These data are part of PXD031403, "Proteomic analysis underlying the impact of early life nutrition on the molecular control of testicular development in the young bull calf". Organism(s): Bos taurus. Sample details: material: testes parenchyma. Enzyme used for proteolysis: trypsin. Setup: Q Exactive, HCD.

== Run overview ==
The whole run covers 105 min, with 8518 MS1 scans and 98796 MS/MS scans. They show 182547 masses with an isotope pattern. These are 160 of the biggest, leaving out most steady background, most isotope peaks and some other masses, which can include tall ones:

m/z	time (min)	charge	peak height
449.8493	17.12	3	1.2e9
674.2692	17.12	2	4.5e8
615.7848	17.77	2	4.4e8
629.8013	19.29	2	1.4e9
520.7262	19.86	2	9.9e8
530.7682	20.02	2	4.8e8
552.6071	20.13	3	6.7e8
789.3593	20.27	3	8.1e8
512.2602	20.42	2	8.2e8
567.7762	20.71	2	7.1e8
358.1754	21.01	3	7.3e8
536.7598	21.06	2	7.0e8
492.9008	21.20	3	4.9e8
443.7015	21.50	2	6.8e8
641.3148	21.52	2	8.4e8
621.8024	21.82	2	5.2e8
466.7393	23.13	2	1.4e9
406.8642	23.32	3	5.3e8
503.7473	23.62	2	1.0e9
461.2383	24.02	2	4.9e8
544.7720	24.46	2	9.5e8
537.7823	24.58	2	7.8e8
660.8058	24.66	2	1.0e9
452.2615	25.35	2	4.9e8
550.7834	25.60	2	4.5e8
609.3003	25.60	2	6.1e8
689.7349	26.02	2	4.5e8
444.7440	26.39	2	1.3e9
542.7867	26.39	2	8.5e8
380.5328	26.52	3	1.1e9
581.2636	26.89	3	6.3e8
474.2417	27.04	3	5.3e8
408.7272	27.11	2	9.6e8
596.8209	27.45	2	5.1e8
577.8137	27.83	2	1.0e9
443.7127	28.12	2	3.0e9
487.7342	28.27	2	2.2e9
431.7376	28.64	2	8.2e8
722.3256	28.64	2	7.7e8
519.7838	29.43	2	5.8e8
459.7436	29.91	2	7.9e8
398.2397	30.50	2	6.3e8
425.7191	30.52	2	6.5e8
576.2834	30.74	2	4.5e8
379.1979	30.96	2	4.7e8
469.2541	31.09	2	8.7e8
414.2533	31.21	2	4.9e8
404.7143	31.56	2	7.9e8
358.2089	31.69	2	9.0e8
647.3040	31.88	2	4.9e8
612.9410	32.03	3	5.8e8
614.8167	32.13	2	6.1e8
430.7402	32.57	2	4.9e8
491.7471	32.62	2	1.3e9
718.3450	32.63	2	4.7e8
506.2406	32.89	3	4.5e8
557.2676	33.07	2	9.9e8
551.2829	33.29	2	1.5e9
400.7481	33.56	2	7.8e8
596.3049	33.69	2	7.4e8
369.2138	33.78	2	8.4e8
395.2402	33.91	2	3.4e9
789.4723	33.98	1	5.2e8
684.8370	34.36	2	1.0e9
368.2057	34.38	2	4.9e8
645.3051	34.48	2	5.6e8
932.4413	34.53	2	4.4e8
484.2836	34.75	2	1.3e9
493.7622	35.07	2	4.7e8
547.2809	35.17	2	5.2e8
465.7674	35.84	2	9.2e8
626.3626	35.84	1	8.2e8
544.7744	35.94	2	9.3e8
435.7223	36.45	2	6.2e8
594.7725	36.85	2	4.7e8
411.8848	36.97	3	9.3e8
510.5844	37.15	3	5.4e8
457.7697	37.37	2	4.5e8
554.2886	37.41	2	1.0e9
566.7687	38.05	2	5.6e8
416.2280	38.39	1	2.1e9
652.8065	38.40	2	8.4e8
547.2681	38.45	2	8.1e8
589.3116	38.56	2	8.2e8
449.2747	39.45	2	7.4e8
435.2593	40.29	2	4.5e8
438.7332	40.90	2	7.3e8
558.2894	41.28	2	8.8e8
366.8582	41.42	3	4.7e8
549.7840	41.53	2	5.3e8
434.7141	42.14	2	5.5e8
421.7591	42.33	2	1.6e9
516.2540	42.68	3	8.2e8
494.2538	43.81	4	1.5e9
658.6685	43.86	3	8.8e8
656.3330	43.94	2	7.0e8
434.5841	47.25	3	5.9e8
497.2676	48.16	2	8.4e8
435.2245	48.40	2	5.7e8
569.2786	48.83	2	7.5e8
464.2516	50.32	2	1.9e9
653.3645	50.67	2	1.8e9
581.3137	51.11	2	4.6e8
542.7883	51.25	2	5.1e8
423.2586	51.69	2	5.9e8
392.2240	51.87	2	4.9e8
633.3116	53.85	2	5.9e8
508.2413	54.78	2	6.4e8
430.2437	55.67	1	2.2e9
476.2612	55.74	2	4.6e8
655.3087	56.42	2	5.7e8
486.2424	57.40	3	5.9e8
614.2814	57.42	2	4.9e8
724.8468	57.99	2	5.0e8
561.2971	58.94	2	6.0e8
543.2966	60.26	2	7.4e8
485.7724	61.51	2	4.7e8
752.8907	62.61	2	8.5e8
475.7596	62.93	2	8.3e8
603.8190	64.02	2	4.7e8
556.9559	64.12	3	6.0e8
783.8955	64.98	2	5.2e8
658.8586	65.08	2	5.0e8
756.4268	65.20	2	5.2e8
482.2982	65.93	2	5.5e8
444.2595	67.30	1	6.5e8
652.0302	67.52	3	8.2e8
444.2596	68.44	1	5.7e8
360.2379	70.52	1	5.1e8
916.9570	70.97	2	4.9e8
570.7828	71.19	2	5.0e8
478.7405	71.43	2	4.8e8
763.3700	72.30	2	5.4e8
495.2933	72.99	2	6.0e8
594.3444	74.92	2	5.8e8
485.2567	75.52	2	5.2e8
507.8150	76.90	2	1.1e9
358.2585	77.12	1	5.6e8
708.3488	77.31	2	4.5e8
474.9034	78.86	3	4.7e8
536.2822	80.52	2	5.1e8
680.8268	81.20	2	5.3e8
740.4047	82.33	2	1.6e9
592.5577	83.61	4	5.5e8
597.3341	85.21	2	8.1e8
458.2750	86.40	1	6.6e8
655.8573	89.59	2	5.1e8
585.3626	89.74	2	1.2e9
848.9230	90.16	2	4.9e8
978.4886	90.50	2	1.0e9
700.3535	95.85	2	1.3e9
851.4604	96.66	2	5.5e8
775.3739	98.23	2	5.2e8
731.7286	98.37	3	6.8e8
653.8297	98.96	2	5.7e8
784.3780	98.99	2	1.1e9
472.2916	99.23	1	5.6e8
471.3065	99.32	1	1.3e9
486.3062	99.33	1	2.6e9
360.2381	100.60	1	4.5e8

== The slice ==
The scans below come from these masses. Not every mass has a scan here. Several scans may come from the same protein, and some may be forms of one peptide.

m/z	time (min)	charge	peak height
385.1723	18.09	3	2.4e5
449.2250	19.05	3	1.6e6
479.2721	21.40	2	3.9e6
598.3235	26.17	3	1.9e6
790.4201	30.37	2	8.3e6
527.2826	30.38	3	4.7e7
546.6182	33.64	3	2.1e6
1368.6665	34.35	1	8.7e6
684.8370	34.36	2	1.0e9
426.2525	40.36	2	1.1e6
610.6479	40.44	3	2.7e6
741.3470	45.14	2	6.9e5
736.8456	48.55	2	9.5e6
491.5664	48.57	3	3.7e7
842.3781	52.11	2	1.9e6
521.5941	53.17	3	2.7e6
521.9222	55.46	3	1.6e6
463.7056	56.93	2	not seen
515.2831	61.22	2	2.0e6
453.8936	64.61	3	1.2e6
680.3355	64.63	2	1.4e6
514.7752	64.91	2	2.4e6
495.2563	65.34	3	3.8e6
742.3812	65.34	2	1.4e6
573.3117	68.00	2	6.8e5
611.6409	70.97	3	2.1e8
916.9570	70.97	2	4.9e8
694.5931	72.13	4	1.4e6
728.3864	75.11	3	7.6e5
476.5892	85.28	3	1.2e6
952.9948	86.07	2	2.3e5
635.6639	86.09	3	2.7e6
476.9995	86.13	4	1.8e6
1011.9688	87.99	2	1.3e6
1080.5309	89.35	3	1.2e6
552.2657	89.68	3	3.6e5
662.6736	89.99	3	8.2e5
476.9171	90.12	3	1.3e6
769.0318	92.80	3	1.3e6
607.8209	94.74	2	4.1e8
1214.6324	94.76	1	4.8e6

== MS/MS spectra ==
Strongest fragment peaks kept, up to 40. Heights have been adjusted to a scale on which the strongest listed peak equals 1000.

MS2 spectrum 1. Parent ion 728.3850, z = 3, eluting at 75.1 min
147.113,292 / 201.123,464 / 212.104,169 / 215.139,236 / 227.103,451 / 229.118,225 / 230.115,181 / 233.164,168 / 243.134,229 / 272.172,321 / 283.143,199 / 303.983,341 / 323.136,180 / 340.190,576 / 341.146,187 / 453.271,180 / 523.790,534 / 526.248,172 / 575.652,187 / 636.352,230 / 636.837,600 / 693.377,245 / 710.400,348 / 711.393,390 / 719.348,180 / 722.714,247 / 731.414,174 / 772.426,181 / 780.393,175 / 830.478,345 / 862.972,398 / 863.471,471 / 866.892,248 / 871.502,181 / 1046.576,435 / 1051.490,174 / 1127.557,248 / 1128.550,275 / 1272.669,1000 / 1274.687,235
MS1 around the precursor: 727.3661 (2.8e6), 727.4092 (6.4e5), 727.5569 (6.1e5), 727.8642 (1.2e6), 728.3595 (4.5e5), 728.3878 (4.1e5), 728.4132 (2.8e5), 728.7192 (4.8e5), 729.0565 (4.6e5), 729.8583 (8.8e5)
Rank 1: QTQTPELLPEPLEAHVQPR
Conf.: good, 90%
Matched peaks: 212.104 is b2-H2O+ | 230.115 is b2+ | 272.172 is y2+ | 341.146 is b3-NH3+ | 453.271 is int PELL | 523.790 is y9++ | 636.352 is y5+ | 636.837 is y11++ | 693.377 is y12++ | 722.714 is precursor-NH3+++ | 780.393 is b7-H2O+ | 862.972 is y15++ | 863.471 is y15++ iso1 | 1046.576 is y9+ | 1272.669 is y11+

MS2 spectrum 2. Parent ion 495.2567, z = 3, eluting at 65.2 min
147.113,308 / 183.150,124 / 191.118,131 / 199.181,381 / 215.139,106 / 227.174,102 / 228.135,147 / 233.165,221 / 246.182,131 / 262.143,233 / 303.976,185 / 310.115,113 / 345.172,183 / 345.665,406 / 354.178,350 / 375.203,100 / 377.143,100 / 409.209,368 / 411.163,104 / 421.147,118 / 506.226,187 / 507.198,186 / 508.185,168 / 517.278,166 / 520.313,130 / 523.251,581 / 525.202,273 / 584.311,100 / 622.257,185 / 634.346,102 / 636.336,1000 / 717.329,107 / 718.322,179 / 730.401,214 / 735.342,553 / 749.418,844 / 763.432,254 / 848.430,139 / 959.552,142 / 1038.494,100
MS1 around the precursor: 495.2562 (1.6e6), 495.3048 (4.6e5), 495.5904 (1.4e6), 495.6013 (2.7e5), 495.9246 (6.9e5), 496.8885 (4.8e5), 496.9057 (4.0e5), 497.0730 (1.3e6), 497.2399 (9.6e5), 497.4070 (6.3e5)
Rank 1: NTGHDPIILNFDK
Conf.: firm, 99%
Matched peaks: 147.113 is y1+ | 199.181 is int II-CO | 227.174 is int II | 228.135 is int LN | 262.143 is y2+ | 310.115 is int GHD | 375.203 is int LNF | 377.143 is int NFD | 409.209 is y3+ | 411.163 is int TGHD | 506.226 is y4-NH3+ | 507.198 is b5-H2O+ | 508.185 is b5-NH3+ | 523.251 is y4+ | 525.202 is b5+ | 622.257 is b6+ | 636.336 is y5+ | 717.329 is b7-H2O+ | 718.322 is b7-NH3+ | 735.342 is b7+ | 749.418 is y6+ | 848.430 is b8+ | 959.552 is y8+

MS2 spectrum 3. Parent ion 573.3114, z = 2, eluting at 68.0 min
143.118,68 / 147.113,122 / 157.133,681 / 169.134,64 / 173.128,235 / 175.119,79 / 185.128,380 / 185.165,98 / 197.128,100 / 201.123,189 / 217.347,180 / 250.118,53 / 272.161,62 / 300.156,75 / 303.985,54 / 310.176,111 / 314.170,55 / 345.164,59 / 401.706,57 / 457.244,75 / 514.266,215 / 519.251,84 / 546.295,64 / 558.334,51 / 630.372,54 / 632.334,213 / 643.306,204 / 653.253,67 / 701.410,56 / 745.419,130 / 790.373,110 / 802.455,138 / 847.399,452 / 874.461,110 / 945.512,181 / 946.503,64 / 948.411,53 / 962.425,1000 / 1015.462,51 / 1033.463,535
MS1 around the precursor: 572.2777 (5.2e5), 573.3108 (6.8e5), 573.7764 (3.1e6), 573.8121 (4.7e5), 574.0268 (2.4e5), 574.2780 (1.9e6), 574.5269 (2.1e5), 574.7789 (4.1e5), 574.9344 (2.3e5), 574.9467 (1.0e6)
Rank 1: SLAEILQESR
Conf.: firm, 99%
Matched peaks: 173.128 is a2+ | 175.119 is y1+ | 201.123 is b2+ | 272.161 is b3+ | 519.251 is y4+ | 632.334 is y5+ | 745.419 is y6+ | 874.461 is y7+
Likely interfering peptide: LADGFEGFYK (2+, m/z 573.78): 147.113 is y1+ | 185.128 is b2+ | 300.156 is b3+ | 310.176 is y2+ | 457.244 is y3+ | 514.266 is y4+ | 643.306 is y5+ | 790.373 is y6+ | 847.399 is y7+ | 962.425 is y8+ | 1033.463 is y9+

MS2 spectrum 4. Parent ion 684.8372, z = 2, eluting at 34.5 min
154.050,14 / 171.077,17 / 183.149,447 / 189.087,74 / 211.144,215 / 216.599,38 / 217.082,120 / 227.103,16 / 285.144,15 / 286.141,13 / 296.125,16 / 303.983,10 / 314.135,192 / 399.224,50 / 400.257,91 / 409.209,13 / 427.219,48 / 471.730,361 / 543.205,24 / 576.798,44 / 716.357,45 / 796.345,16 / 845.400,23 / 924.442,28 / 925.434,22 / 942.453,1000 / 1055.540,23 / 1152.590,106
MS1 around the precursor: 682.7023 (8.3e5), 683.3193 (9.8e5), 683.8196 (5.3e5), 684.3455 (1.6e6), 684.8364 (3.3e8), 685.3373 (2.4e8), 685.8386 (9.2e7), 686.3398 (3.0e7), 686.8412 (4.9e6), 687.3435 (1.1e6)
Rank 1: SEPIPESNDGPVK
Conf.: firm, 99%
Matched peaks: 183.149 is int PI-CO | 189.087 is a2+ | 211.144 is int PI | 217.082 is b2+ | 227.103 is int EP | 286.141 is a3+ | 296.125 is b3-H2O+ | 314.135 is b3+ | 399.224 is a4+ | 400.257 is y4+ | 409.209 is b4-H2O+ | 427.219 is b4+ | 471.730 is y9++ | 543.205 is int PESND | 576.798 is y11++ | 716.357 is y7+ | 845.400 is y8+ | 924.442 is y9-H2O+ | 925.434 is y9-NH3+ | 942.453 is y9+ | 1055.540 is y10+ | 1152.590 is y11+

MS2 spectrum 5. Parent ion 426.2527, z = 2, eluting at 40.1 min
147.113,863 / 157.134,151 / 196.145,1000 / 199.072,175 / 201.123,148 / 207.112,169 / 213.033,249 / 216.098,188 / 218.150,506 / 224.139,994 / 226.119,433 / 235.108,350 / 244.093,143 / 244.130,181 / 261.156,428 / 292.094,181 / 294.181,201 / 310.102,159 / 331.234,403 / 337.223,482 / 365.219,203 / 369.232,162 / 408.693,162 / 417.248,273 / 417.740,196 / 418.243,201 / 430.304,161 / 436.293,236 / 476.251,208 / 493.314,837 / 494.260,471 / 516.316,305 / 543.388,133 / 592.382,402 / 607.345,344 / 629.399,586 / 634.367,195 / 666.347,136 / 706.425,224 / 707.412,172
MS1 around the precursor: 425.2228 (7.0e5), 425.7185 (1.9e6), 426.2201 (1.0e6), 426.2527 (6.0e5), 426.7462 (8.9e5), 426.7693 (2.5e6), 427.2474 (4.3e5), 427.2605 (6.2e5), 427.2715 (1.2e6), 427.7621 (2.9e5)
Rank 1: D(-h2o)PNIVIAK
Conf.: good, 85%
Matched peaks: 147.113 is y1+ | 201.123 is y2-NH3+ | 218.150 is y2+ | 292.094 is b3-NH3+ | 331.234 is y3+ | 369.232 is y7-NH3++ | 417.248 is precursor-H2O++ | 417.740 is precursor-NH3++ | 418.243 is precursor-NH3++ iso1 | 430.304 is y4+ | 543.388 is y5+

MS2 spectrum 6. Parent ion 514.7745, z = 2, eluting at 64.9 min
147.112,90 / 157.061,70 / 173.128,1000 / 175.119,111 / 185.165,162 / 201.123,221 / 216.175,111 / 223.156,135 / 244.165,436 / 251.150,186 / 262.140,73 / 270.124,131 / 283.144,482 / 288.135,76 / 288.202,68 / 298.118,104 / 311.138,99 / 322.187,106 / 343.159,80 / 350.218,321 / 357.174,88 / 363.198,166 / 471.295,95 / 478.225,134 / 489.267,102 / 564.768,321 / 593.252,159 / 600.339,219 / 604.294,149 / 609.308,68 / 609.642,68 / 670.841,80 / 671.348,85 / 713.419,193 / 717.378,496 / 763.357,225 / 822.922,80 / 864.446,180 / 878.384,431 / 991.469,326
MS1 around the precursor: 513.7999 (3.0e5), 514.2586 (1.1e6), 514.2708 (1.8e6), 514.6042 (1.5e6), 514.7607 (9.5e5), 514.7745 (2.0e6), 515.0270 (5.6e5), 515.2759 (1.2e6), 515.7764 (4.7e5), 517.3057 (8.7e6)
Rank 1: EWLENIPK
Conf.: firm, 99%
Matched peaks: 147.112 is y1+ | 244.165 is y2+ | 288.135 is a2+ | 298.118 is b2-H2O+ | 471.295 is y4+ | 600.339 is y5+ | 713.419 is y6+

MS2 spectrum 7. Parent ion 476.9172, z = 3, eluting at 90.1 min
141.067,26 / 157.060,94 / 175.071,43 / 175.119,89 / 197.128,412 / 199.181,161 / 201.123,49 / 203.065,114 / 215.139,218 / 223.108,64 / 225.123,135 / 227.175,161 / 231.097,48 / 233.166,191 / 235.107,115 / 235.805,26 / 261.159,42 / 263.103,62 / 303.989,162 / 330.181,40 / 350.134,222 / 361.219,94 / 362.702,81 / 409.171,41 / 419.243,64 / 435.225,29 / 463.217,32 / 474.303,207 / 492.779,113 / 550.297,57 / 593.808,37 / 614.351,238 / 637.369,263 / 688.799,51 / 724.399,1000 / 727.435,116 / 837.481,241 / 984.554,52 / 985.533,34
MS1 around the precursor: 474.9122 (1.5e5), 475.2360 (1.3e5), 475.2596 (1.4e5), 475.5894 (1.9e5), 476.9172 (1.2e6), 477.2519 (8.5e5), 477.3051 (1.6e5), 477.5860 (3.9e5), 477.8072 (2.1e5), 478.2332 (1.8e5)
Rank 1: ELSDFISYLK(cm)R
Conf.: fair, 75%
Matched peaks: 175.071 is int SD-CO | 175.119 is y1+ | 201.123 is int LS | 203.065 is int SD | 215.139 is a2+ | 225.123 is b2-H2O+ | 233.166 is int FI-CO | 235.107 is int DF-CO | 261.159 is int FI | 263.103 is int DF | 350.134 is int SDF | 361.219 is y2+ | 362.702 is y5++ | 419.243 is y6++ | 463.217 is int LSDF | 474.303 is y3+ | 492.779 is y7++ | 550.297 is y8++ | 593.808 is y9++ | 637.369 is y4+ | 724.399 is y5+ | 837.481 is y6+ | 984.554 is y7+

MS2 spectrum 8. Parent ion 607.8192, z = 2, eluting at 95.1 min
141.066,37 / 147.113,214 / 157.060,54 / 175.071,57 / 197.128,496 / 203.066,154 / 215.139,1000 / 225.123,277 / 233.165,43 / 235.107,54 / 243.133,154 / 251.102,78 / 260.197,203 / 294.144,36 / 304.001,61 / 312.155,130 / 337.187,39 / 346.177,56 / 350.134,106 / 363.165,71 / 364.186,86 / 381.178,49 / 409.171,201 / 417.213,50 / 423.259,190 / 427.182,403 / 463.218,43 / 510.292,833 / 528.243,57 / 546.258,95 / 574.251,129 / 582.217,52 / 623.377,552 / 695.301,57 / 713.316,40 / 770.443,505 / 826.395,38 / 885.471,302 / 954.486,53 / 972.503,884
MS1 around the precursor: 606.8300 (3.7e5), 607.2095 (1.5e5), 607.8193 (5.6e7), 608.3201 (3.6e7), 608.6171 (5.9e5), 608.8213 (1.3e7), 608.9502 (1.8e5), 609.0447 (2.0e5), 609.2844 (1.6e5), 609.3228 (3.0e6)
Rank 1: ELSDFISYLK
Conf.: firm, 99%
Matched peaks: 147.113 is y1+ | 175.071 is int SD-CO | 203.066 is int SD | 215.139 is a2+ | 225.123 is b2-H2O+ | 243.133 is b2+ | 251.102 is int SY | 260.197 is y2+ | 312.155 is b3-H2O+ | 346.177 is int ISY-H2O | 350.134 is int SDF | 364.186 is int ISY | 423.259 is y3+ | 427.182 is b4-H2O+ | 463.218 is int LSDF | 510.292 is y4+ | 574.251 is b5-H2O+ | 623.377 is y5+ | 770.443 is y6+ | 885.471 is y7+ | 954.486 is y8-H2O+ | 972.503 is y8+

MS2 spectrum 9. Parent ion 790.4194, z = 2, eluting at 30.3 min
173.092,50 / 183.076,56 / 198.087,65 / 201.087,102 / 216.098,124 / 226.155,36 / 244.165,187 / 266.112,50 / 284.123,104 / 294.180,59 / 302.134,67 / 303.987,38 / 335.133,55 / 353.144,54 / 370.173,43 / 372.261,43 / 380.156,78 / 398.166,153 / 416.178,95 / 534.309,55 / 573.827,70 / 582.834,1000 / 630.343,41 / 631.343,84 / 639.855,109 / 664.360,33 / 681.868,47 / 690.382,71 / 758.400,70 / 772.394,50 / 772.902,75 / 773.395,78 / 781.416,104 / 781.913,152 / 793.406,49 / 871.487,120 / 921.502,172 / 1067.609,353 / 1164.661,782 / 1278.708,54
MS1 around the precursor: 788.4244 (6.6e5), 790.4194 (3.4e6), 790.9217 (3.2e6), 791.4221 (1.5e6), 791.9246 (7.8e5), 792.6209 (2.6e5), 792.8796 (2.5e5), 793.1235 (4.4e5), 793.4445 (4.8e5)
Rank 1: EATNPPVIQEEKPK
Conf.: firm, 99%
Matched peaks: 173.092 is a2+ | 183.076 is b2-H2O+ | 198.087 is int TN-H2O | 201.087 is b2+ | 216.098 is int TN | 226.155 is y2-H2O+ | 244.165 is y2+ | 284.123 is b3-H2O+ | 294.180 is int PPV | 302.134 is b3+ | 372.261 is y3+ | 398.166 is b4-H2O+ | 416.178 is b4+ | 534.309 is y9++ | 573.827 is y10-H2O++ | 582.834 is y10++ | 630.343 is y5+ | 631.343 is y11-NH3++ | 639.855 is y11++ | 681.868 is y12-NH3++ | 690.382 is y12++ | 758.400 is y6+ | 781.416 is precursor-H2O++ | 781.913 is precursor-NH3++ | 871.487 is y7+ | 1067.609 is y9+ | 1164.661 is y10+ | 1278.708 is y11+

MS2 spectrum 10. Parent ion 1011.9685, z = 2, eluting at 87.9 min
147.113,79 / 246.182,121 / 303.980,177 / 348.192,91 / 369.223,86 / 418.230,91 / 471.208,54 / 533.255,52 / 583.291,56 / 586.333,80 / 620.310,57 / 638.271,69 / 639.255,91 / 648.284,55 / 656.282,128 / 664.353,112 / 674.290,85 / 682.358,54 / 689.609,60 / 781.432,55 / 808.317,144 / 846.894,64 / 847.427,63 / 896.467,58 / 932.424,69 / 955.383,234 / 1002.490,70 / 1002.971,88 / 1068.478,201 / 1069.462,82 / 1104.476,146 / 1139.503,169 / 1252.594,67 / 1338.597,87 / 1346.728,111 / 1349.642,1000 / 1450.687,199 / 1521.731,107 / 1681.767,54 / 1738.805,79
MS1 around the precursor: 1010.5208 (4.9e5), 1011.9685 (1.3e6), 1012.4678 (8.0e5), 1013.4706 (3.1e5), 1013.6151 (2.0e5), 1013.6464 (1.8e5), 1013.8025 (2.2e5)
Rank 1: VGQGC(cam)ATPLALFC(cam)DDGDVK
Conf.: firm, 99%
Matched peaks: 147.113 is y1+ | 246.182 is y2+ | 418.230 is y4+ | 533.255 is y5+ | 648.284 is y6+ | 656.282 is b7-H2O+ | 674.290 is b7+ | 808.317 is y7+ | 955.383 is y8+ | 1002.971 is precursor-H2O++ | 1068.478 is y9+ | 1139.503 is y10+ | 1252.594 is y11+ | 1349.642 is y12+ | 1450.687 is y13+ | 1521.731 is y14+ | 1681.767 is y15+

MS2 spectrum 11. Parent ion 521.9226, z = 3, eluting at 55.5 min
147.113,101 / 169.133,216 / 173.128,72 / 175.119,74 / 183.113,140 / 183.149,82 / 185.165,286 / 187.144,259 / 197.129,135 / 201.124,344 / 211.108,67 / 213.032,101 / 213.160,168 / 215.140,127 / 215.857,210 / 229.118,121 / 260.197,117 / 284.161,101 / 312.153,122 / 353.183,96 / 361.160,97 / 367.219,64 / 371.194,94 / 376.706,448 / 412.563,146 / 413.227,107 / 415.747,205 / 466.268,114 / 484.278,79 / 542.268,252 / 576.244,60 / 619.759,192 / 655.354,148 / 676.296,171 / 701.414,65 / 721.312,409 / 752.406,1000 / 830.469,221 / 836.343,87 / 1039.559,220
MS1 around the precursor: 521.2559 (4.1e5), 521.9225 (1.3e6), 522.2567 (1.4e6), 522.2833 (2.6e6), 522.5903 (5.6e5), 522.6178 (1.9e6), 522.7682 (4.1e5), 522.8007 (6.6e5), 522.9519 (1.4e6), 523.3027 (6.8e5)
Rank 1: VLISDSLDPC(cam)C(cam)R(cit)K
Conf.: tentative, 60%
Matched peaks: 147.113 is y1+ | 185.165 is a2+ | 213.160 is b2+ | 361.160 is y5++ | 576.244 is y9++ | 619.759 is y10++ | 676.296 is y11++ | 721.312 is y5+ | 836.343 is y6+

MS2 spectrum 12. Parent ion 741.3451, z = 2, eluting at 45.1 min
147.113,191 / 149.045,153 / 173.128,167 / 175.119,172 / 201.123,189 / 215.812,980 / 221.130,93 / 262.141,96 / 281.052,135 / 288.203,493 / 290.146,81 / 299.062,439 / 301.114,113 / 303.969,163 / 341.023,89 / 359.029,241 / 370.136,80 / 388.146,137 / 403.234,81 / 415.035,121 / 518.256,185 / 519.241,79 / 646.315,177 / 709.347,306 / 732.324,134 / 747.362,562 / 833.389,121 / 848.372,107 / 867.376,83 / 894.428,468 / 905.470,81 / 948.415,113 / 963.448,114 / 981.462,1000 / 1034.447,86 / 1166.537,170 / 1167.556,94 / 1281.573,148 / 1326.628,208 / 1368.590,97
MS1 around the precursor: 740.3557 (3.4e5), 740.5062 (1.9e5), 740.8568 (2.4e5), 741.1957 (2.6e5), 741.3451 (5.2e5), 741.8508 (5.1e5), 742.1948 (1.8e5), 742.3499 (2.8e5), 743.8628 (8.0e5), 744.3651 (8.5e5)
Rank 1: LSDGQSFTQDDLR
Conf.: firm, 99%
Matched peaks: 173.128 is a2+ | 175.119 is y1+ | 201.123 is b2+ | 288.203 is y2+ | 301.114 is int DGQ | 388.146 is int SDGQ | 403.234 is y3+ | 518.256 is y4+ | 646.315 is y5+ | 747.362 is y6+ | 894.428 is y7+ | 963.448 is y8-H2O+ | 981.462 is y8+ | 1166.537 is y10+ | 1281.573 is y11+ | 1368.590 is y12+

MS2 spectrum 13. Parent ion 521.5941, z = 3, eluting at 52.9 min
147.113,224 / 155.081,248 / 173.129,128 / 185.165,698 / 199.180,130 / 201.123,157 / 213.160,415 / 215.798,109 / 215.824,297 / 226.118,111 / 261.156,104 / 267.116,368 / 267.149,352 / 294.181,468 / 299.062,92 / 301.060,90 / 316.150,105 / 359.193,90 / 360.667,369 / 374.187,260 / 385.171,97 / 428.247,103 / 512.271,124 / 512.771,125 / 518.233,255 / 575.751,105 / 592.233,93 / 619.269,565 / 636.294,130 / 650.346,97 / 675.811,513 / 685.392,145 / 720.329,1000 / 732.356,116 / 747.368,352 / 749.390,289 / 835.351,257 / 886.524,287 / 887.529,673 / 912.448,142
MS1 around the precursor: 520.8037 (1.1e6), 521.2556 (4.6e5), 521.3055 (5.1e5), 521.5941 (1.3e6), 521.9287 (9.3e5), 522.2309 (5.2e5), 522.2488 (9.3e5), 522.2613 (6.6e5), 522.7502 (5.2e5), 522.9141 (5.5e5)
Rank 1: VLISDSLDPC(cam)C(cam)RK
Conf.: firm, 99%
Matched peaks: 147.113 is y1+ | 173.129 is int IS-CO | 185.165 is a2+ | 201.123 is int IS | 213.160 is b2+ | 316.150 is int ISD | 360.667 is y5++ | 518.233 is y8++ | 575.751 is y9++ | 619.269 is y10++ | 675.811 is y11++ | 720.329 is y5+ | 732.356 is y12++ | 835.351 is y6+

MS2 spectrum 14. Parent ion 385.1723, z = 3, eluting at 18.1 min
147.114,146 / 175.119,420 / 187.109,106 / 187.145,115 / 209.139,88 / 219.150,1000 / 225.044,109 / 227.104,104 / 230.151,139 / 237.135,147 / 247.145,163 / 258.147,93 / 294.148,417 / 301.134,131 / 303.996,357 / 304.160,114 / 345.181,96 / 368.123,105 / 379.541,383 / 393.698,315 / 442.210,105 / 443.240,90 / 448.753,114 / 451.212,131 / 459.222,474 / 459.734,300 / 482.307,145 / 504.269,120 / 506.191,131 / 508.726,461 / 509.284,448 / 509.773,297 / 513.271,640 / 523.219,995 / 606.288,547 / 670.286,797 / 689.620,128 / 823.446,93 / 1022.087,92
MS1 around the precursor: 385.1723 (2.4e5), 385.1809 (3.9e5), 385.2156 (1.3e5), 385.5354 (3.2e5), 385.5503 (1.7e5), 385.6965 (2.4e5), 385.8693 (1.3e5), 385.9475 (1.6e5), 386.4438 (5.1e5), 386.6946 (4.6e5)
Rank 1: HDDYYRER
Conf.: firm, 99%
Matched peaks: 175.119 is y1+ | 304.160 is y2+ | 368.123 is b3+ | 393.698 is y5++ | 442.210 is y6-H2O++ | 443.240 is y3-NH3+ | 451.212 is y6++ | 508.726 is y7++

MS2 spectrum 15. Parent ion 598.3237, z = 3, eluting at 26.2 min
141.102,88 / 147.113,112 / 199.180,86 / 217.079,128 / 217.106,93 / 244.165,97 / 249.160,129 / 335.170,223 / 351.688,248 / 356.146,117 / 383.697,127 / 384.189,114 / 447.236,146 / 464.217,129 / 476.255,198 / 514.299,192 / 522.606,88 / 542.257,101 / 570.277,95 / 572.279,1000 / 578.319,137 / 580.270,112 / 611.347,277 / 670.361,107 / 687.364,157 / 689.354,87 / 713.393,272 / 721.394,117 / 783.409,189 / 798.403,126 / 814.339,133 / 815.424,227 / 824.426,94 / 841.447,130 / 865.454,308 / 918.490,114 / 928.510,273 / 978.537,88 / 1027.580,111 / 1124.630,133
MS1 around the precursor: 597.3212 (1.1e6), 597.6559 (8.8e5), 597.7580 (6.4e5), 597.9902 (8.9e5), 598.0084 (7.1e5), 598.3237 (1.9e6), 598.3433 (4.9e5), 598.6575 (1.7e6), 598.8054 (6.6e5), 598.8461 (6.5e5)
Rank 1: REATNPPVIQEEK(cam)PK
Conf.: fair, 70%
Matched peaks: 147.113 is y1+ | 244.165 is y2+ | 335.170 is b6++ | 383.697 is b7++ | 384.189 is int ATNP | 514.299 is y8++ | 572.279 is b5+ | 611.347 is y10++ | 687.364 is y5+ | 798.403 is y6-NH3+ | 815.424 is y6+ | 865.454 is b8+ | 928.510 is y7+ | 978.537 is b9+ | 1027.580 is y8+ | 1124.630 is y9+

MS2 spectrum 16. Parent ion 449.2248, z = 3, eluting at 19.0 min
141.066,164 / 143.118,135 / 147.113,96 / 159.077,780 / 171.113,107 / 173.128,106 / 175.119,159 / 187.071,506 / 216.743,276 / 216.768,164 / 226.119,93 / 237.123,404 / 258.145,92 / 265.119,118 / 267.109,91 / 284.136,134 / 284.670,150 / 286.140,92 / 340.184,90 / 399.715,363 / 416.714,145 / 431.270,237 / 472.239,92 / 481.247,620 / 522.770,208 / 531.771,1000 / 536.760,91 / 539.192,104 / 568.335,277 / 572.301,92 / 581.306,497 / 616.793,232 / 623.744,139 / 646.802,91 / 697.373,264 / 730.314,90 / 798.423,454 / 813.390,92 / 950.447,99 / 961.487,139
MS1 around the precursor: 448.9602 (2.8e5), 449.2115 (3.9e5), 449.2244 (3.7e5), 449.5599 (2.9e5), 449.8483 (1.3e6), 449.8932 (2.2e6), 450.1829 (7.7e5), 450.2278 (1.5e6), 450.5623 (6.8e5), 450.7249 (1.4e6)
Rank 1: IGPQHAATNATHAG
Conf.: fair, 70%
Matched peaks: 143.118 is a2+ | 171.113 is b2+ | 284.136 is y3+ | 472.239 is b10-H2O++ | 481.247 is b10++ | 522.770 is b11-H2O++ | 531.771 is b11++ | 616.793 is y13++ | 813.390 is y9+ | 950.447 is y10+ | 961.487 is b10+

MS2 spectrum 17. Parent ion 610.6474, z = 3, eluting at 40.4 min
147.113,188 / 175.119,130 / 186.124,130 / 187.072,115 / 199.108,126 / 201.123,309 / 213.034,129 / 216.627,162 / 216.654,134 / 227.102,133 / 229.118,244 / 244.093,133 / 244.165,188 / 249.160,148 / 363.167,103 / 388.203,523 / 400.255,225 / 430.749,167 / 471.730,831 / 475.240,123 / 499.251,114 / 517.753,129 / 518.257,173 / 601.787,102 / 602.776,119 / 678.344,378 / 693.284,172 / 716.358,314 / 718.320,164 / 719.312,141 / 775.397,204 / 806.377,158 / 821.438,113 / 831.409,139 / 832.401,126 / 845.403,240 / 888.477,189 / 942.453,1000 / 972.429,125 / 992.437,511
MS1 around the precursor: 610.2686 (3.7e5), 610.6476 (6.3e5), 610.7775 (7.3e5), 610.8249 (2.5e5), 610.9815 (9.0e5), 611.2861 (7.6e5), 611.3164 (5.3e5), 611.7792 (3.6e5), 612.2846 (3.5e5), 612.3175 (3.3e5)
Rank 1: YLK(cam)SEPIPESNDGPVK
Conf.: speculative, 35%
Matched peaks: 147.113 is y1+ | 199.108 is int EP-CO | 227.102 is int EP | 249.160 is a2+ | 388.203 is b6++ | 400.255 is y4+ | 471.730 is y9++ | 499.251 is int K(cam)SEP | 678.344 is b5+ | 716.358 is y7+ | 775.397 is b6+ | 845.403 is y8+ | 888.477 is b7+ | 942.453 is y9+

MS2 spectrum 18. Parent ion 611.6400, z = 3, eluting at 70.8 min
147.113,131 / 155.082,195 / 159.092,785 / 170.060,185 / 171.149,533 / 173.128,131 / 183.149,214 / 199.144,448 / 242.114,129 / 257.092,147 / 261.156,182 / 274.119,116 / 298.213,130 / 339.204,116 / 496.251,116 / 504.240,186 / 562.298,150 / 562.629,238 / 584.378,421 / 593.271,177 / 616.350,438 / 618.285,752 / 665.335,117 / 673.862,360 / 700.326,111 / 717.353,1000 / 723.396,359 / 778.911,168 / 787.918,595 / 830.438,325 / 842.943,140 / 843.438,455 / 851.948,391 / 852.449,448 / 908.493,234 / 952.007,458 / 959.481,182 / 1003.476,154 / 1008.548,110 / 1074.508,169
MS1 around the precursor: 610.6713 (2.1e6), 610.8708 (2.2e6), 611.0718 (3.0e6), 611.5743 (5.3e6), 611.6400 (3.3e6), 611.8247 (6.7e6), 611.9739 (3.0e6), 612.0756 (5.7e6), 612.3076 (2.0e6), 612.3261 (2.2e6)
Rank 1: VVVAENFDEIVNNENK
Conf.: firm, 99%
Matched peaks: 147.113 is y1+ | 171.149 is a2+ | 199.144 is b2+ | 261.156 is y2+ | 298.213 is b3+ | 504.240 is y4+ | 618.285 is y5+ | 700.326 is y6-NH3+ | 717.353 is y6+ | 830.438 is y7+ | 959.481 is y8+ | 1003.476 is b9+ | 1074.508 is y9+

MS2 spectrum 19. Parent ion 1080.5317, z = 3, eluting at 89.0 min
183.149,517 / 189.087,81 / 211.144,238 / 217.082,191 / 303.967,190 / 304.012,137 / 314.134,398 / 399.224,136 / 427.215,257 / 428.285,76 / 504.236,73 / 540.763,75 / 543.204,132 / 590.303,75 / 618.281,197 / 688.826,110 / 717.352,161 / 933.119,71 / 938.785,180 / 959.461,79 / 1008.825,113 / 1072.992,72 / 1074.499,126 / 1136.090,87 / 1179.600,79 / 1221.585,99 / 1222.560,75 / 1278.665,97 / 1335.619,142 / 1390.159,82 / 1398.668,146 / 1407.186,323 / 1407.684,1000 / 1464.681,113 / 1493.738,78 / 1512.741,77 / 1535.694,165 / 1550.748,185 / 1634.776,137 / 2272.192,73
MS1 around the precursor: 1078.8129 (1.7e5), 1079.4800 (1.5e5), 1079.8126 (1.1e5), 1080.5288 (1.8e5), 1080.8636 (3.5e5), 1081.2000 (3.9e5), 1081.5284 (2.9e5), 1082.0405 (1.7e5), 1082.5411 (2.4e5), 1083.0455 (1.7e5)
Relative to scan 18, the neutral mass is about 1406.68 Da heavier. The peaks in common include scan 18's y4+, y5+, y6+, y8+ and y9+.
Rank 1: SEPIPESNDGPVK(cam)VVVAENFDEIVNNENK
Conf.: good, 85%
Matched peaks: 183.149 is int PI-CO | 189.087 is a2+ | 211.144 is int PI | 217.082 is b2+ | 314.134 is b3+ | 399.224 is a4+ | 427.215 is b4+ | 504.236 is y4+ | 543.204 is int PESND | 618.281 is y5+ | 717.352 is y6+ | 959.461 is y8+ | 1074.499 is y9+ | 1136.090 is y20++ | 1221.585 is y10+ | 1222.560 is b12+ | 1335.619 is y11+ | 1398.668 is y25-NH3++ | 1407.186 is y25++ | 1407.684 is b13+ | 1464.681 is y12+ | 1535.694 is y13+ | 1634.776 is y14+

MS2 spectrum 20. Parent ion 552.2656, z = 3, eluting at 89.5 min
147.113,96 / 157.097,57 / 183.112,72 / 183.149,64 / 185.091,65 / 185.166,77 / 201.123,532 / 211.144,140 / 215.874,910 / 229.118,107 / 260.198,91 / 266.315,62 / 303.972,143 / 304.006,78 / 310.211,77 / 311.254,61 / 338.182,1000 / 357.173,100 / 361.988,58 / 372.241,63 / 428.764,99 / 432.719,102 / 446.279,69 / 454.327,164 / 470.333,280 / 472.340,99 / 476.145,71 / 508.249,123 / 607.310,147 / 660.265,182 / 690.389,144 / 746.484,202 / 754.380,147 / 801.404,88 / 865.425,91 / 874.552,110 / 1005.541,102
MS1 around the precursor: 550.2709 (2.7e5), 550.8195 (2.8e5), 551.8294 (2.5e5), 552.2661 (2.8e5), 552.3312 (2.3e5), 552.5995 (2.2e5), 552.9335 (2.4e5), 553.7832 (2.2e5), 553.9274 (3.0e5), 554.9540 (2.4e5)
Rank 1: C(cam)GEEIALQFVDM(ox)VK
Conf.: good, 90%
Matched peaks: 147.113 is y1+ | 432.719 is y7-H2O++ | 476.145 is b4+ | 508.249 is y4+ | 607.310 is y5+ | 660.265 is b6+ | 754.380 is y6+

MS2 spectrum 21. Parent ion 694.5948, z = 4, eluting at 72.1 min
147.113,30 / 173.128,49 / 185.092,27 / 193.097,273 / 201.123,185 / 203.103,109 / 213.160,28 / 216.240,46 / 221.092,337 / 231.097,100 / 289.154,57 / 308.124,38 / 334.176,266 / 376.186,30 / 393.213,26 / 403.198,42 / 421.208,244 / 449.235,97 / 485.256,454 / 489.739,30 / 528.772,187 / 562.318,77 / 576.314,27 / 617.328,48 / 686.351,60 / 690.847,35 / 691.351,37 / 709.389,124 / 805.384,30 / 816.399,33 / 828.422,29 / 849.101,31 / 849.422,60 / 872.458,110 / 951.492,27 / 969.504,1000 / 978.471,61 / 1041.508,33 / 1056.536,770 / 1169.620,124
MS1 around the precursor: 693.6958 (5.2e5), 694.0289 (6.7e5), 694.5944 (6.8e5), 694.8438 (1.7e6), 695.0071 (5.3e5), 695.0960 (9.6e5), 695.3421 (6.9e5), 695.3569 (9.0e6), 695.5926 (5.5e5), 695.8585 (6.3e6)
Rank 1: TEVVEHPEVFTVEEMM(ox)PHIQHLK
Conf.: speculative, 25%
Other possibilities: TEVVEHPEVFTVEEM(ox)MPHIQHLK (speculative, 20%)
Too few site-determining ions to place the modification firmly.
Matched peaks for the leading candidate: 147.113 is y1+ | 203.103 is a2+ | 231.097 is b2+ | 849.101 is y21+++
Likely interfering peptide: GYISPYFINTSK (2+, m/z 695.36): 221.092 is b2+ | 334.176 is b3+ | 421.208 is b4+ | 449.235 is y4+ | 562.318 is y5+ | 709.389 is y6+ | 969.504 is y8+ | 1056.536 is y9+ | 1169.620 is y10+

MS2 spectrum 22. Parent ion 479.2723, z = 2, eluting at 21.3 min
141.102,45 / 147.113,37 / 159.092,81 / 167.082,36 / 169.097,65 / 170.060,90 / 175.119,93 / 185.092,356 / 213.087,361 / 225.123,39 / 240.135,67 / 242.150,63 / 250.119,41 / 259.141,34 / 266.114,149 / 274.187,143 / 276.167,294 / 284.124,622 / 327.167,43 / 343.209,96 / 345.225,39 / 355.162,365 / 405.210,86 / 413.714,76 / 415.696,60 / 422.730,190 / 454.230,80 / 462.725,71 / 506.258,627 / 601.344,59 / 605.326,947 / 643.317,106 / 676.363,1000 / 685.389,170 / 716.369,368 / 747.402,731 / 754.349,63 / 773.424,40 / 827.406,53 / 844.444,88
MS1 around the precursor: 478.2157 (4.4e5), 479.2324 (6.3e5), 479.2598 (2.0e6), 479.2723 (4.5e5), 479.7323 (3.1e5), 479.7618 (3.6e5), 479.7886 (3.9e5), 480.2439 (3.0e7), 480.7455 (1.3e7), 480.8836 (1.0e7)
Rank 1: LAQQELQK
Conf.: tentative, 60%
Other possibilities: QLPITTER (speculative, 10%)
More than one sequence is compatible with the scan.
Matched peaks for the leading candidate: 147.113 is y1+ | 422.730 is y7++ | 773.424 is y6+ | 844.444 is y7+

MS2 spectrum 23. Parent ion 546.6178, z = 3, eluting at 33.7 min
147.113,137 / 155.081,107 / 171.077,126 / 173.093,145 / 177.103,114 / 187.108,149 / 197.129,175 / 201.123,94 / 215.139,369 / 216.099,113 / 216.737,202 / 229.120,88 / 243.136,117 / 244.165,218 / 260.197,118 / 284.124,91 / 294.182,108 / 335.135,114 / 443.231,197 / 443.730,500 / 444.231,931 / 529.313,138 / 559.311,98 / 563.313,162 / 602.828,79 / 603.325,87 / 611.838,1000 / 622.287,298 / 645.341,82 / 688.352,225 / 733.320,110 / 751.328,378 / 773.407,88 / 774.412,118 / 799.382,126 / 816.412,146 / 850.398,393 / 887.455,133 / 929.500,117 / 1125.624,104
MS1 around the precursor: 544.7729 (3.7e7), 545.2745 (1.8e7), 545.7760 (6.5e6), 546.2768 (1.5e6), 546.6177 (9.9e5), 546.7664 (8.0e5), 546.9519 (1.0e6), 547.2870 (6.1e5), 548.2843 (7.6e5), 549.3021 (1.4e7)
Against scan 9, this peptide measures about 58.01 Da heavier. The peaks in common include that scan's y2+. Shifted by that mass, divided by the ion's charge: scan 9's y5+ to 688.352, y6+ to 816.412, y7+ to 929.500, y9+ to 1125.624, y9++ to 563.313.
Rank 1: EATNPPVIQEEK(cm)PK
Conf.: fair, 75%
Matched peaks: 147.113 is y1+ | 173.093 is a2+ | 244.165 is y2+ | 284.124 is b3-H2O+ | 294.182 is int PPV | 559.311 is y4+ | 563.313 is y9++ | 602.828 is y10-H2O++ | 603.325 is y10-NH3++ | 611.838 is y10++ | 688.352 is y5+ | 799.382 is y6-NH3+ | 816.412 is y6+ | 929.500 is y7+ | 1125.624 is y9+

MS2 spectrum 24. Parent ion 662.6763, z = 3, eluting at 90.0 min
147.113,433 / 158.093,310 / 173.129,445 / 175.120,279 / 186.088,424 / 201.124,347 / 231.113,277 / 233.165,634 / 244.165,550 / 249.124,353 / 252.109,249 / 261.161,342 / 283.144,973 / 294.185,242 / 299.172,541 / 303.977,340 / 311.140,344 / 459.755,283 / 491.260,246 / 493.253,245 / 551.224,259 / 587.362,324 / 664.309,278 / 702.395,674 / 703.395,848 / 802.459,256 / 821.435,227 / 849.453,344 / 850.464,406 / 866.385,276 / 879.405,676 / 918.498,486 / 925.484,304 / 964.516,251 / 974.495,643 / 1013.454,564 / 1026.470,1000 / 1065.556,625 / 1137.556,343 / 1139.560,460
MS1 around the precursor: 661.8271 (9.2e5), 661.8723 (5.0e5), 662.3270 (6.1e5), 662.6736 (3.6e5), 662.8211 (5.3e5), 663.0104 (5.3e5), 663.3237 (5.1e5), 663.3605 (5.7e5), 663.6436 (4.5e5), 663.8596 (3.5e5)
Rank 1: ALERFLEDYFDGNLKR
Conf.: good, 90%
Matched peaks: 158.093 is y1-NH3+ | 175.120 is y1+ | 294.185 is y5++ | 587.362 is y5+ | 702.395 is y6+ | 849.453 is y7+ | 974.495 is b8+ | 1137.556 is b9+
Likely interfering peptide: NALFC(cam)LDSAWK (2+, m/z 662.82): 147.113 is y1+ | 186.088 is b2+ | 299.172 is b3+ | 491.260 is y4+ | 879.405 is y7+ | 1026.470 is y8+ | 1139.560 is y9+

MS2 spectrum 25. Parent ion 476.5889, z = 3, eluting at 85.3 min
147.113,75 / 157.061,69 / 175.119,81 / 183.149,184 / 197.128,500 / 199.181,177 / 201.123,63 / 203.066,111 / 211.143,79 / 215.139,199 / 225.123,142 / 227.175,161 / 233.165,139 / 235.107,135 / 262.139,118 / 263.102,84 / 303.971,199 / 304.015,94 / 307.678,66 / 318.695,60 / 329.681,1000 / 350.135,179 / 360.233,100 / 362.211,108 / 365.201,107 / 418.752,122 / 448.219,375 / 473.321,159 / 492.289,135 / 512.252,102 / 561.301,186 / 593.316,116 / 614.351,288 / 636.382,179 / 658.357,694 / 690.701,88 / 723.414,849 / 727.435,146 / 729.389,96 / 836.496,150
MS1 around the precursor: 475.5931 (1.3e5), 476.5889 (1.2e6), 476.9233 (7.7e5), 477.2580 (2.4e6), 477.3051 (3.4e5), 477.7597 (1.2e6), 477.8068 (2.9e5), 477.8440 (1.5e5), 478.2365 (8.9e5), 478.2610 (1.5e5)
Compared with scan 8, the neutral mass is about 213.12 Da heavier. Moved by the same mass: scan 8's y1+ to 360.233 (y2+ here), y2+ to 473.321 (y3+ here), y3+ to 636.382 (y4+ here), y4+ to 723.414 (y5+ here), y5+ to 836.496 (y6+ here).
Rank 1: ELSDFISYLK(cam)R
Conf.: good, 90%
Matched peaks: 175.119 is y1+ | 215.139 is a2+ | 225.123 is b2-H2O+ | 318.695 is y4++ | 350.135 is int SDF | 360.233 is y2+ | 362.211 is y5++ | 418.752 is y6++ | 473.321 is y3+ | 492.289 is y7++ | 593.316 is y9++ | 636.382 is y4+ | 723.414 is y5+ | 836.496 is y6+

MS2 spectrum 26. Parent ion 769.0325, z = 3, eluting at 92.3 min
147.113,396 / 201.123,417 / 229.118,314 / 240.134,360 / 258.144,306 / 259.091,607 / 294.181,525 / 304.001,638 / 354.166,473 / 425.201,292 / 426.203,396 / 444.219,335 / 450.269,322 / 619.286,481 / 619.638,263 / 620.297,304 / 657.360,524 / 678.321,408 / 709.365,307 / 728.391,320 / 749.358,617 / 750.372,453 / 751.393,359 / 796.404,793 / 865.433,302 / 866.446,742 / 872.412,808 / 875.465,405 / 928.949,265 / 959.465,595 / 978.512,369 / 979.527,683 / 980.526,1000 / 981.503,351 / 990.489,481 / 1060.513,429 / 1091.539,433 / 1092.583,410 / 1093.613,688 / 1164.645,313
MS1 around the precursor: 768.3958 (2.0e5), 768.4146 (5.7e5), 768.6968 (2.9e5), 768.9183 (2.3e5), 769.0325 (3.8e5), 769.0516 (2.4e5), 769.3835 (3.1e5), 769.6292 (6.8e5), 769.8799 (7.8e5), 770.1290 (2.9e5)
Rank 1: no confident match

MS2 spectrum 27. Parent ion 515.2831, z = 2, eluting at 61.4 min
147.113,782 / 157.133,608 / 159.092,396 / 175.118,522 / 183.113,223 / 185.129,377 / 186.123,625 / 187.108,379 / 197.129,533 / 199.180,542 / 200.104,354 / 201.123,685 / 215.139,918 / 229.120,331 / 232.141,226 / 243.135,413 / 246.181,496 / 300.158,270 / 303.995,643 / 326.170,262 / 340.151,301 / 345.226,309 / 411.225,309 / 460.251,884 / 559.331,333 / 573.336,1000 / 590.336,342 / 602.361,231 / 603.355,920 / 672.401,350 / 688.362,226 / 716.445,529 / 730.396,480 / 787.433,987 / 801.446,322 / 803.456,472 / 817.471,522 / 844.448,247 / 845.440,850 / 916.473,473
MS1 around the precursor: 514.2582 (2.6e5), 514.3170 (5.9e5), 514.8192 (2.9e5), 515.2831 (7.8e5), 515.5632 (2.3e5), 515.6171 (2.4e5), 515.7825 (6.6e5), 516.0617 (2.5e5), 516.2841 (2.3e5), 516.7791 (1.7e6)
Rank 1: EIDVIDVAR
Conf.: firm, 98%
Matched peaks: 175.118 is y1+ | 215.139 is a2+ | 243.135 is b2+ | 340.151 is b3-H2O+ | 345.226 is y3+ | 460.251 is y4+ | 573.336 is y5+ | 672.401 is y6+ | 787.433 is y7+

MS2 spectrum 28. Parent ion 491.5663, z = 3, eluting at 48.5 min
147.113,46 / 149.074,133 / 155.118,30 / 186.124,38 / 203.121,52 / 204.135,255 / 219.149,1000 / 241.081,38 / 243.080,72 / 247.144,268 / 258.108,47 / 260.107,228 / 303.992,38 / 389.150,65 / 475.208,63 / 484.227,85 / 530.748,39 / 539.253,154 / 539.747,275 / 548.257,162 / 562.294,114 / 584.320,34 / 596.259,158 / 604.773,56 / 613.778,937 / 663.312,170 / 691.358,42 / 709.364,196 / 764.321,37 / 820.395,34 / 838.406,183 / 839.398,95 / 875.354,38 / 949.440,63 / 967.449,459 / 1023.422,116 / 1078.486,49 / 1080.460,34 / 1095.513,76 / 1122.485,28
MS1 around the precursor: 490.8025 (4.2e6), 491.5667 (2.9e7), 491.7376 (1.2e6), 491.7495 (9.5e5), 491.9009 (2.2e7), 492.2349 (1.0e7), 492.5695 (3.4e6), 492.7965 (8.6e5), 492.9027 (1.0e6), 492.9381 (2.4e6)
Rank 1: FVMQEEFSRDGK
Conf.: firm, 99%
Matched peaks: 147.113 is y1+ | 186.124 is y2-H2O+ | 204.135 is y2+ | 219.149 is a2+ | 247.144 is b2+ | 258.108 is int QE | 260.107 is int MQ | 389.150 is int MQE | 484.227 is y8++ | 539.253 is y9-H2O++ | 539.747 is y9-NH3++ | 548.257 is y9++ | 562.294 is y5+ | 604.773 is y10-H2O++ | 613.778 is y10++ | 663.312 is y11++ | 691.358 is y6-H2O+ | 709.364 is y6+ | 820.395 is y7-H2O+ | 838.406 is y7+ | 949.440 is y8-H2O+ | 967.449 is y8+ | 1078.486 is y9-NH3+ | 1095.513 is y9+

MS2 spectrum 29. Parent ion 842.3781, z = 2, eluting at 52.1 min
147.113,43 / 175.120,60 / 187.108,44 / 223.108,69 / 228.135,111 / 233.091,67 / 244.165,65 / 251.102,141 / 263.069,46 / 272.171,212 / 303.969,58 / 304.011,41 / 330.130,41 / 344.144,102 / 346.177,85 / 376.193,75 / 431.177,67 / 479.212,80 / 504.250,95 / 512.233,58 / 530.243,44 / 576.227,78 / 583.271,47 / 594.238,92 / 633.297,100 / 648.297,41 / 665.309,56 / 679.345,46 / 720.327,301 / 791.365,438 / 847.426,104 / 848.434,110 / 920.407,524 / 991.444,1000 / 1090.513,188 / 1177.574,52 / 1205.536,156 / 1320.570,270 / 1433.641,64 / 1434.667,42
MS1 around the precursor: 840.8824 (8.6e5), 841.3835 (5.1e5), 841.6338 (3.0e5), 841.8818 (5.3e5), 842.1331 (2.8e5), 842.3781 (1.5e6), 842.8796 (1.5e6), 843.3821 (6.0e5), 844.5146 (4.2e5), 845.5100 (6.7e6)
Rank 1: YSLDDVAEASEQSNR
Conf.: firm, 99%
Matched peaks: 175.120 is y1+ | 223.108 is a2+ | 233.091 is b2-H2O+ | 251.102 is b2+ | 330.130 is int DDV | 344.144 is int LDD | 346.177 is b3-H2O+ | 376.193 is y3+ | 431.177 is int SLDD | 479.212 is b4+ | 504.250 is y4+ | 576.227 is b5-H2O+ | 594.238 is b5+ | 633.297 is y5+ | 720.327 is y6+ | 791.365 is y7+ | 920.407 is y8+ | 991.444 is y9+ | 1090.513 is y10+ | 1205.536 is y11+ | 1320.570 is y12+ | 1433.641 is y13+

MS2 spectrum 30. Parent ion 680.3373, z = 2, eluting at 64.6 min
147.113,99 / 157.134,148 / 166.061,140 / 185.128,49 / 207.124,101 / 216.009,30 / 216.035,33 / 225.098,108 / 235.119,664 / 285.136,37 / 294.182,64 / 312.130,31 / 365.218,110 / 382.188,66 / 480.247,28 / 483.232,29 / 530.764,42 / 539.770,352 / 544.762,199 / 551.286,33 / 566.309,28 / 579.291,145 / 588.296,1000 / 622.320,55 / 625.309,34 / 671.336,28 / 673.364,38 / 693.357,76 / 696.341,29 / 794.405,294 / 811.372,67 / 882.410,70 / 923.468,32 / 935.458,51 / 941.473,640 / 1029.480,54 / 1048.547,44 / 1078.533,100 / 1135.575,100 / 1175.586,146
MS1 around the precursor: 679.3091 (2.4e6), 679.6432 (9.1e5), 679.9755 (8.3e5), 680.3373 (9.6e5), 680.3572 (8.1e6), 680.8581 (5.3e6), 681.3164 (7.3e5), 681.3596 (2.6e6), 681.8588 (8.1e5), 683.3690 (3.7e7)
Rank 1: SHSIFDGLEGAAR
Conf.: good, 85%
Matched peaks: 225.098 is b2+ | 312.130 is b3+ | 671.336 is precursor-H2O++ | 673.364 is y7+ | 935.458 is y9+ | 1048.547 is y10+ | 1135.575 is y11+

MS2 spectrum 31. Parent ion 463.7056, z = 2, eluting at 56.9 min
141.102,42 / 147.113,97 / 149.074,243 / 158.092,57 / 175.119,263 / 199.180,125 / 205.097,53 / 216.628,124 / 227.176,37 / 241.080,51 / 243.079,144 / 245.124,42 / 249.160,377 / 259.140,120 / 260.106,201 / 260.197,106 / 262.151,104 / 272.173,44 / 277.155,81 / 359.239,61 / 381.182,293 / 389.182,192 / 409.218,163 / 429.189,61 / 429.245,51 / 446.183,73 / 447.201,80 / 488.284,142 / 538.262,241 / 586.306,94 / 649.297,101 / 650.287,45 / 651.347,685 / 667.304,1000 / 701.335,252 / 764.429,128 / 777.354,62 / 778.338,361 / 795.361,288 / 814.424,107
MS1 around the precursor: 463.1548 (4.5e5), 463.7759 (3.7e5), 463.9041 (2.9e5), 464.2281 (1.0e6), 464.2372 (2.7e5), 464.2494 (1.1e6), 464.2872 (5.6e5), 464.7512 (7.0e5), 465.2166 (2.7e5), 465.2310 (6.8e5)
Rank 1: MQEEFSR
Conf.: firm, 99%
Matched peaks: 158.092 is y1-NH3+ | 175.119 is y1+ | 243.079 is b2-NH3+ | 245.124 is y2-NH3+ | 260.106 is b2+ | 262.151 is y2+ | 389.182 is y6-H2O++ | 409.218 is y3+ | 538.262 is y4+ | 649.297 is y5-H2O+ | 667.304 is y5+ | 777.354 is y6-H2O+ | 778.338 is y6-NH3+ | 795.361 is y6+

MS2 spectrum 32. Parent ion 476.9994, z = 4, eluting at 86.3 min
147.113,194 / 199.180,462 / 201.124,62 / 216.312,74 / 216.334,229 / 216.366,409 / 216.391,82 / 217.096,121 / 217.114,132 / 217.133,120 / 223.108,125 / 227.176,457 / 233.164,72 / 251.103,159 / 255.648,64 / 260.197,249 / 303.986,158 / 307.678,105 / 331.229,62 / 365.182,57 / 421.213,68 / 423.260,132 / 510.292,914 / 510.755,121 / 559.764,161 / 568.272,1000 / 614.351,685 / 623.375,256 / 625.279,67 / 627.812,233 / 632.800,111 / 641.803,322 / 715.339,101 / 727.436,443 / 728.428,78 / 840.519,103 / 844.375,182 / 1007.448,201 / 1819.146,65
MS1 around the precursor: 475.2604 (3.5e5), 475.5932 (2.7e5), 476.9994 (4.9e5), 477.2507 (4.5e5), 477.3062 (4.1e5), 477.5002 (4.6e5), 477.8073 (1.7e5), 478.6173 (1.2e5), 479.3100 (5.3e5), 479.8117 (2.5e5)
Against scan 8, this peptide measures about 690.34 Da heavier. Shared peaks include scan 8's y1+, y2+, y3+, y4+ and y5+.
Rank 1: KYEGGRELSDFISYLK
Conf.: firm, 99%
Matched peaks: 147.113 is y1+ | 201.124 is int LS | 223.108 is int SY-CO | 251.103 is int SY | 255.648 is y4++ | 260.197 is y2+ | 421.213 is b3+ | 423.260 is y3+ | 510.292 is y4+ | 510.755 is b9++ | 559.764 is b10-NH3++ | 568.272 is b10++ | 623.375 is y5+ | 632.800 is b11-H2O++ | 641.803 is b11++

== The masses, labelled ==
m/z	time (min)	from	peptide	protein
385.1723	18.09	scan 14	HDDYYRER	CPSF6
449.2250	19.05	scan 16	IGPQHAATNATHAG (uncertain)	RAB2A, if the peptide is right
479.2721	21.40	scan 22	LAQQELQK (uncertain)	PHF8, if the peptide is right
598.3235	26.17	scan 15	REATNPPVIQEEK(cam)PK (uncertain)	PDIA3, if the peptide is right
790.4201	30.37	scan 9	EATNPPVIQEEKPK	PDIA3
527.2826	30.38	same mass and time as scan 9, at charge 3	EATNPPVIQEEKPK	PDIA3
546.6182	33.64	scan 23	EATNPPVIQEEK(cm)PK (uncertain)	PDIA3, if the peptide is right
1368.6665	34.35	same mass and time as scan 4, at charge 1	SEPIPESNDGPVK	PDIA3
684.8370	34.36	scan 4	SEPIPESNDGPVK	PDIA3
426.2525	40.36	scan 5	D(-h2o)PNIVIAK	PDIA3
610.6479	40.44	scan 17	YLK(cam)SEPIPESNDGPVK (only a guess)	PDIA3, if the peptide is right
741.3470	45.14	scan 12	LSDGQSFTQDDLR	CSPG4
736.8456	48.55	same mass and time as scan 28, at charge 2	FVMQEEFSRDGK	PDIA3
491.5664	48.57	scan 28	FVMQEEFSRDGK	PDIA3
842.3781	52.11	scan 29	YSLDDVAEASEQSNR	TSSC4
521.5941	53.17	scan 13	VLISDSLDPC(cam)C(cam)RK	PHGDH
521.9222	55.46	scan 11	VLISDSLDPC(cam)C(cam)R(cit)K (uncertain)	PHGDH, if the peptide is right
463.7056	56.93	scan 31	MQEEFSR	PDIA3
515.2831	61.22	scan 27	EIDVIDVAR	PHF8
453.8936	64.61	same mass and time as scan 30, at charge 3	SHSIFDGLEGAAR	TSSC4
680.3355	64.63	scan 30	SHSIFDGLEGAAR	TSSC4
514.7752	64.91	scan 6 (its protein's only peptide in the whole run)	EWLENIPK	SLITRK1 (rests on one peptide)
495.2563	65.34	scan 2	NTGHDPIILNFDK	PRORSD1
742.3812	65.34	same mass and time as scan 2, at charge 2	NTGHDPIILNFDK	PRORSD1
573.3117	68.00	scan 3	SLAEILQESR	a variant or close relative of TBCA
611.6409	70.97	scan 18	VVVAENFDEIVNNENK	PDIA3
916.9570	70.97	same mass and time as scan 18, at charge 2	VVVAENFDEIVNNENK	PDIA3
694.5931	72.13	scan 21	TEVVEHPEVFTVEEMM(ox)PHIQHLK (only a guess)	PRORSD1, if the peptide is right
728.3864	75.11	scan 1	QTQTPELLPEPLEAHVQPR	CIZ1
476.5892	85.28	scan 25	ELSDFISYLK(cam)R	PDIA3
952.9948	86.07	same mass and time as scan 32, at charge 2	KYEGGRELSDFISYLK	PDIA3
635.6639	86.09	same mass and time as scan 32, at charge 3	KYEGGRELSDFISYLK	PDIA3
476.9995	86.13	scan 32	KYEGGRELSDFISYLK	PDIA3
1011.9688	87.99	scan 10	VGQGC(cam)ATPLALFC(cam)DDGDVK	PRORSD1
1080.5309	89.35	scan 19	SEPIPESNDGPVK(cam)VVVAENFDEIVNNENK	PDIA3
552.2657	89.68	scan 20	C(cam)GEEIALQFVDM(ox)VK	PHGDH
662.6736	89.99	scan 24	ALERFLEDYFDGNLKR	PDIA3
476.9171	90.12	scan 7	ELSDFISYLK(cm)R (uncertain)	PDIA3, if the peptide is right
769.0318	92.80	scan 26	no label	-
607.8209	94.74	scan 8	ELSDFISYLK	PDIA3
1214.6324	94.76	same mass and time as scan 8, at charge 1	ELSDFISYLK	PDIA3

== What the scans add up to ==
- Scans 2 and 10: 2 peptides of Prolyl-tRNA synthetase associated domain-containing protein 1 (PRORSD1, A1A4Q2). These scans cover residues 101-119 and 158-170 of its 171 residues. Scan 21 may belong here too.
- Scans 4, 5, 8, 9, 18, 19, 24, 25, 28, 31 and 32: 11 peptides of Protein disulfide-isomerase A3 (PDIA3, P38657). These scans cover residues 336-363, 367-395, 426-433 and 466-496 of its 505 residues. Scans 7, 15, 17 and 23 may belong here too.
- Scans 13 and 20: 2 peptides of D-3-phosphoglycerate dehydrogenase (PHGDH, Q5EAD2). These scans cover residues 9-21 and 295-308 of its 533 residues. Scan 11 may belong here too.
- Scans 29 and 30: 2 peptides of U5 small nuclear ribonucleoprotein TSSC4 (TSSC4, Q1LZD3). These scans cover residues 89-101 and 161-175 of its 325 residues.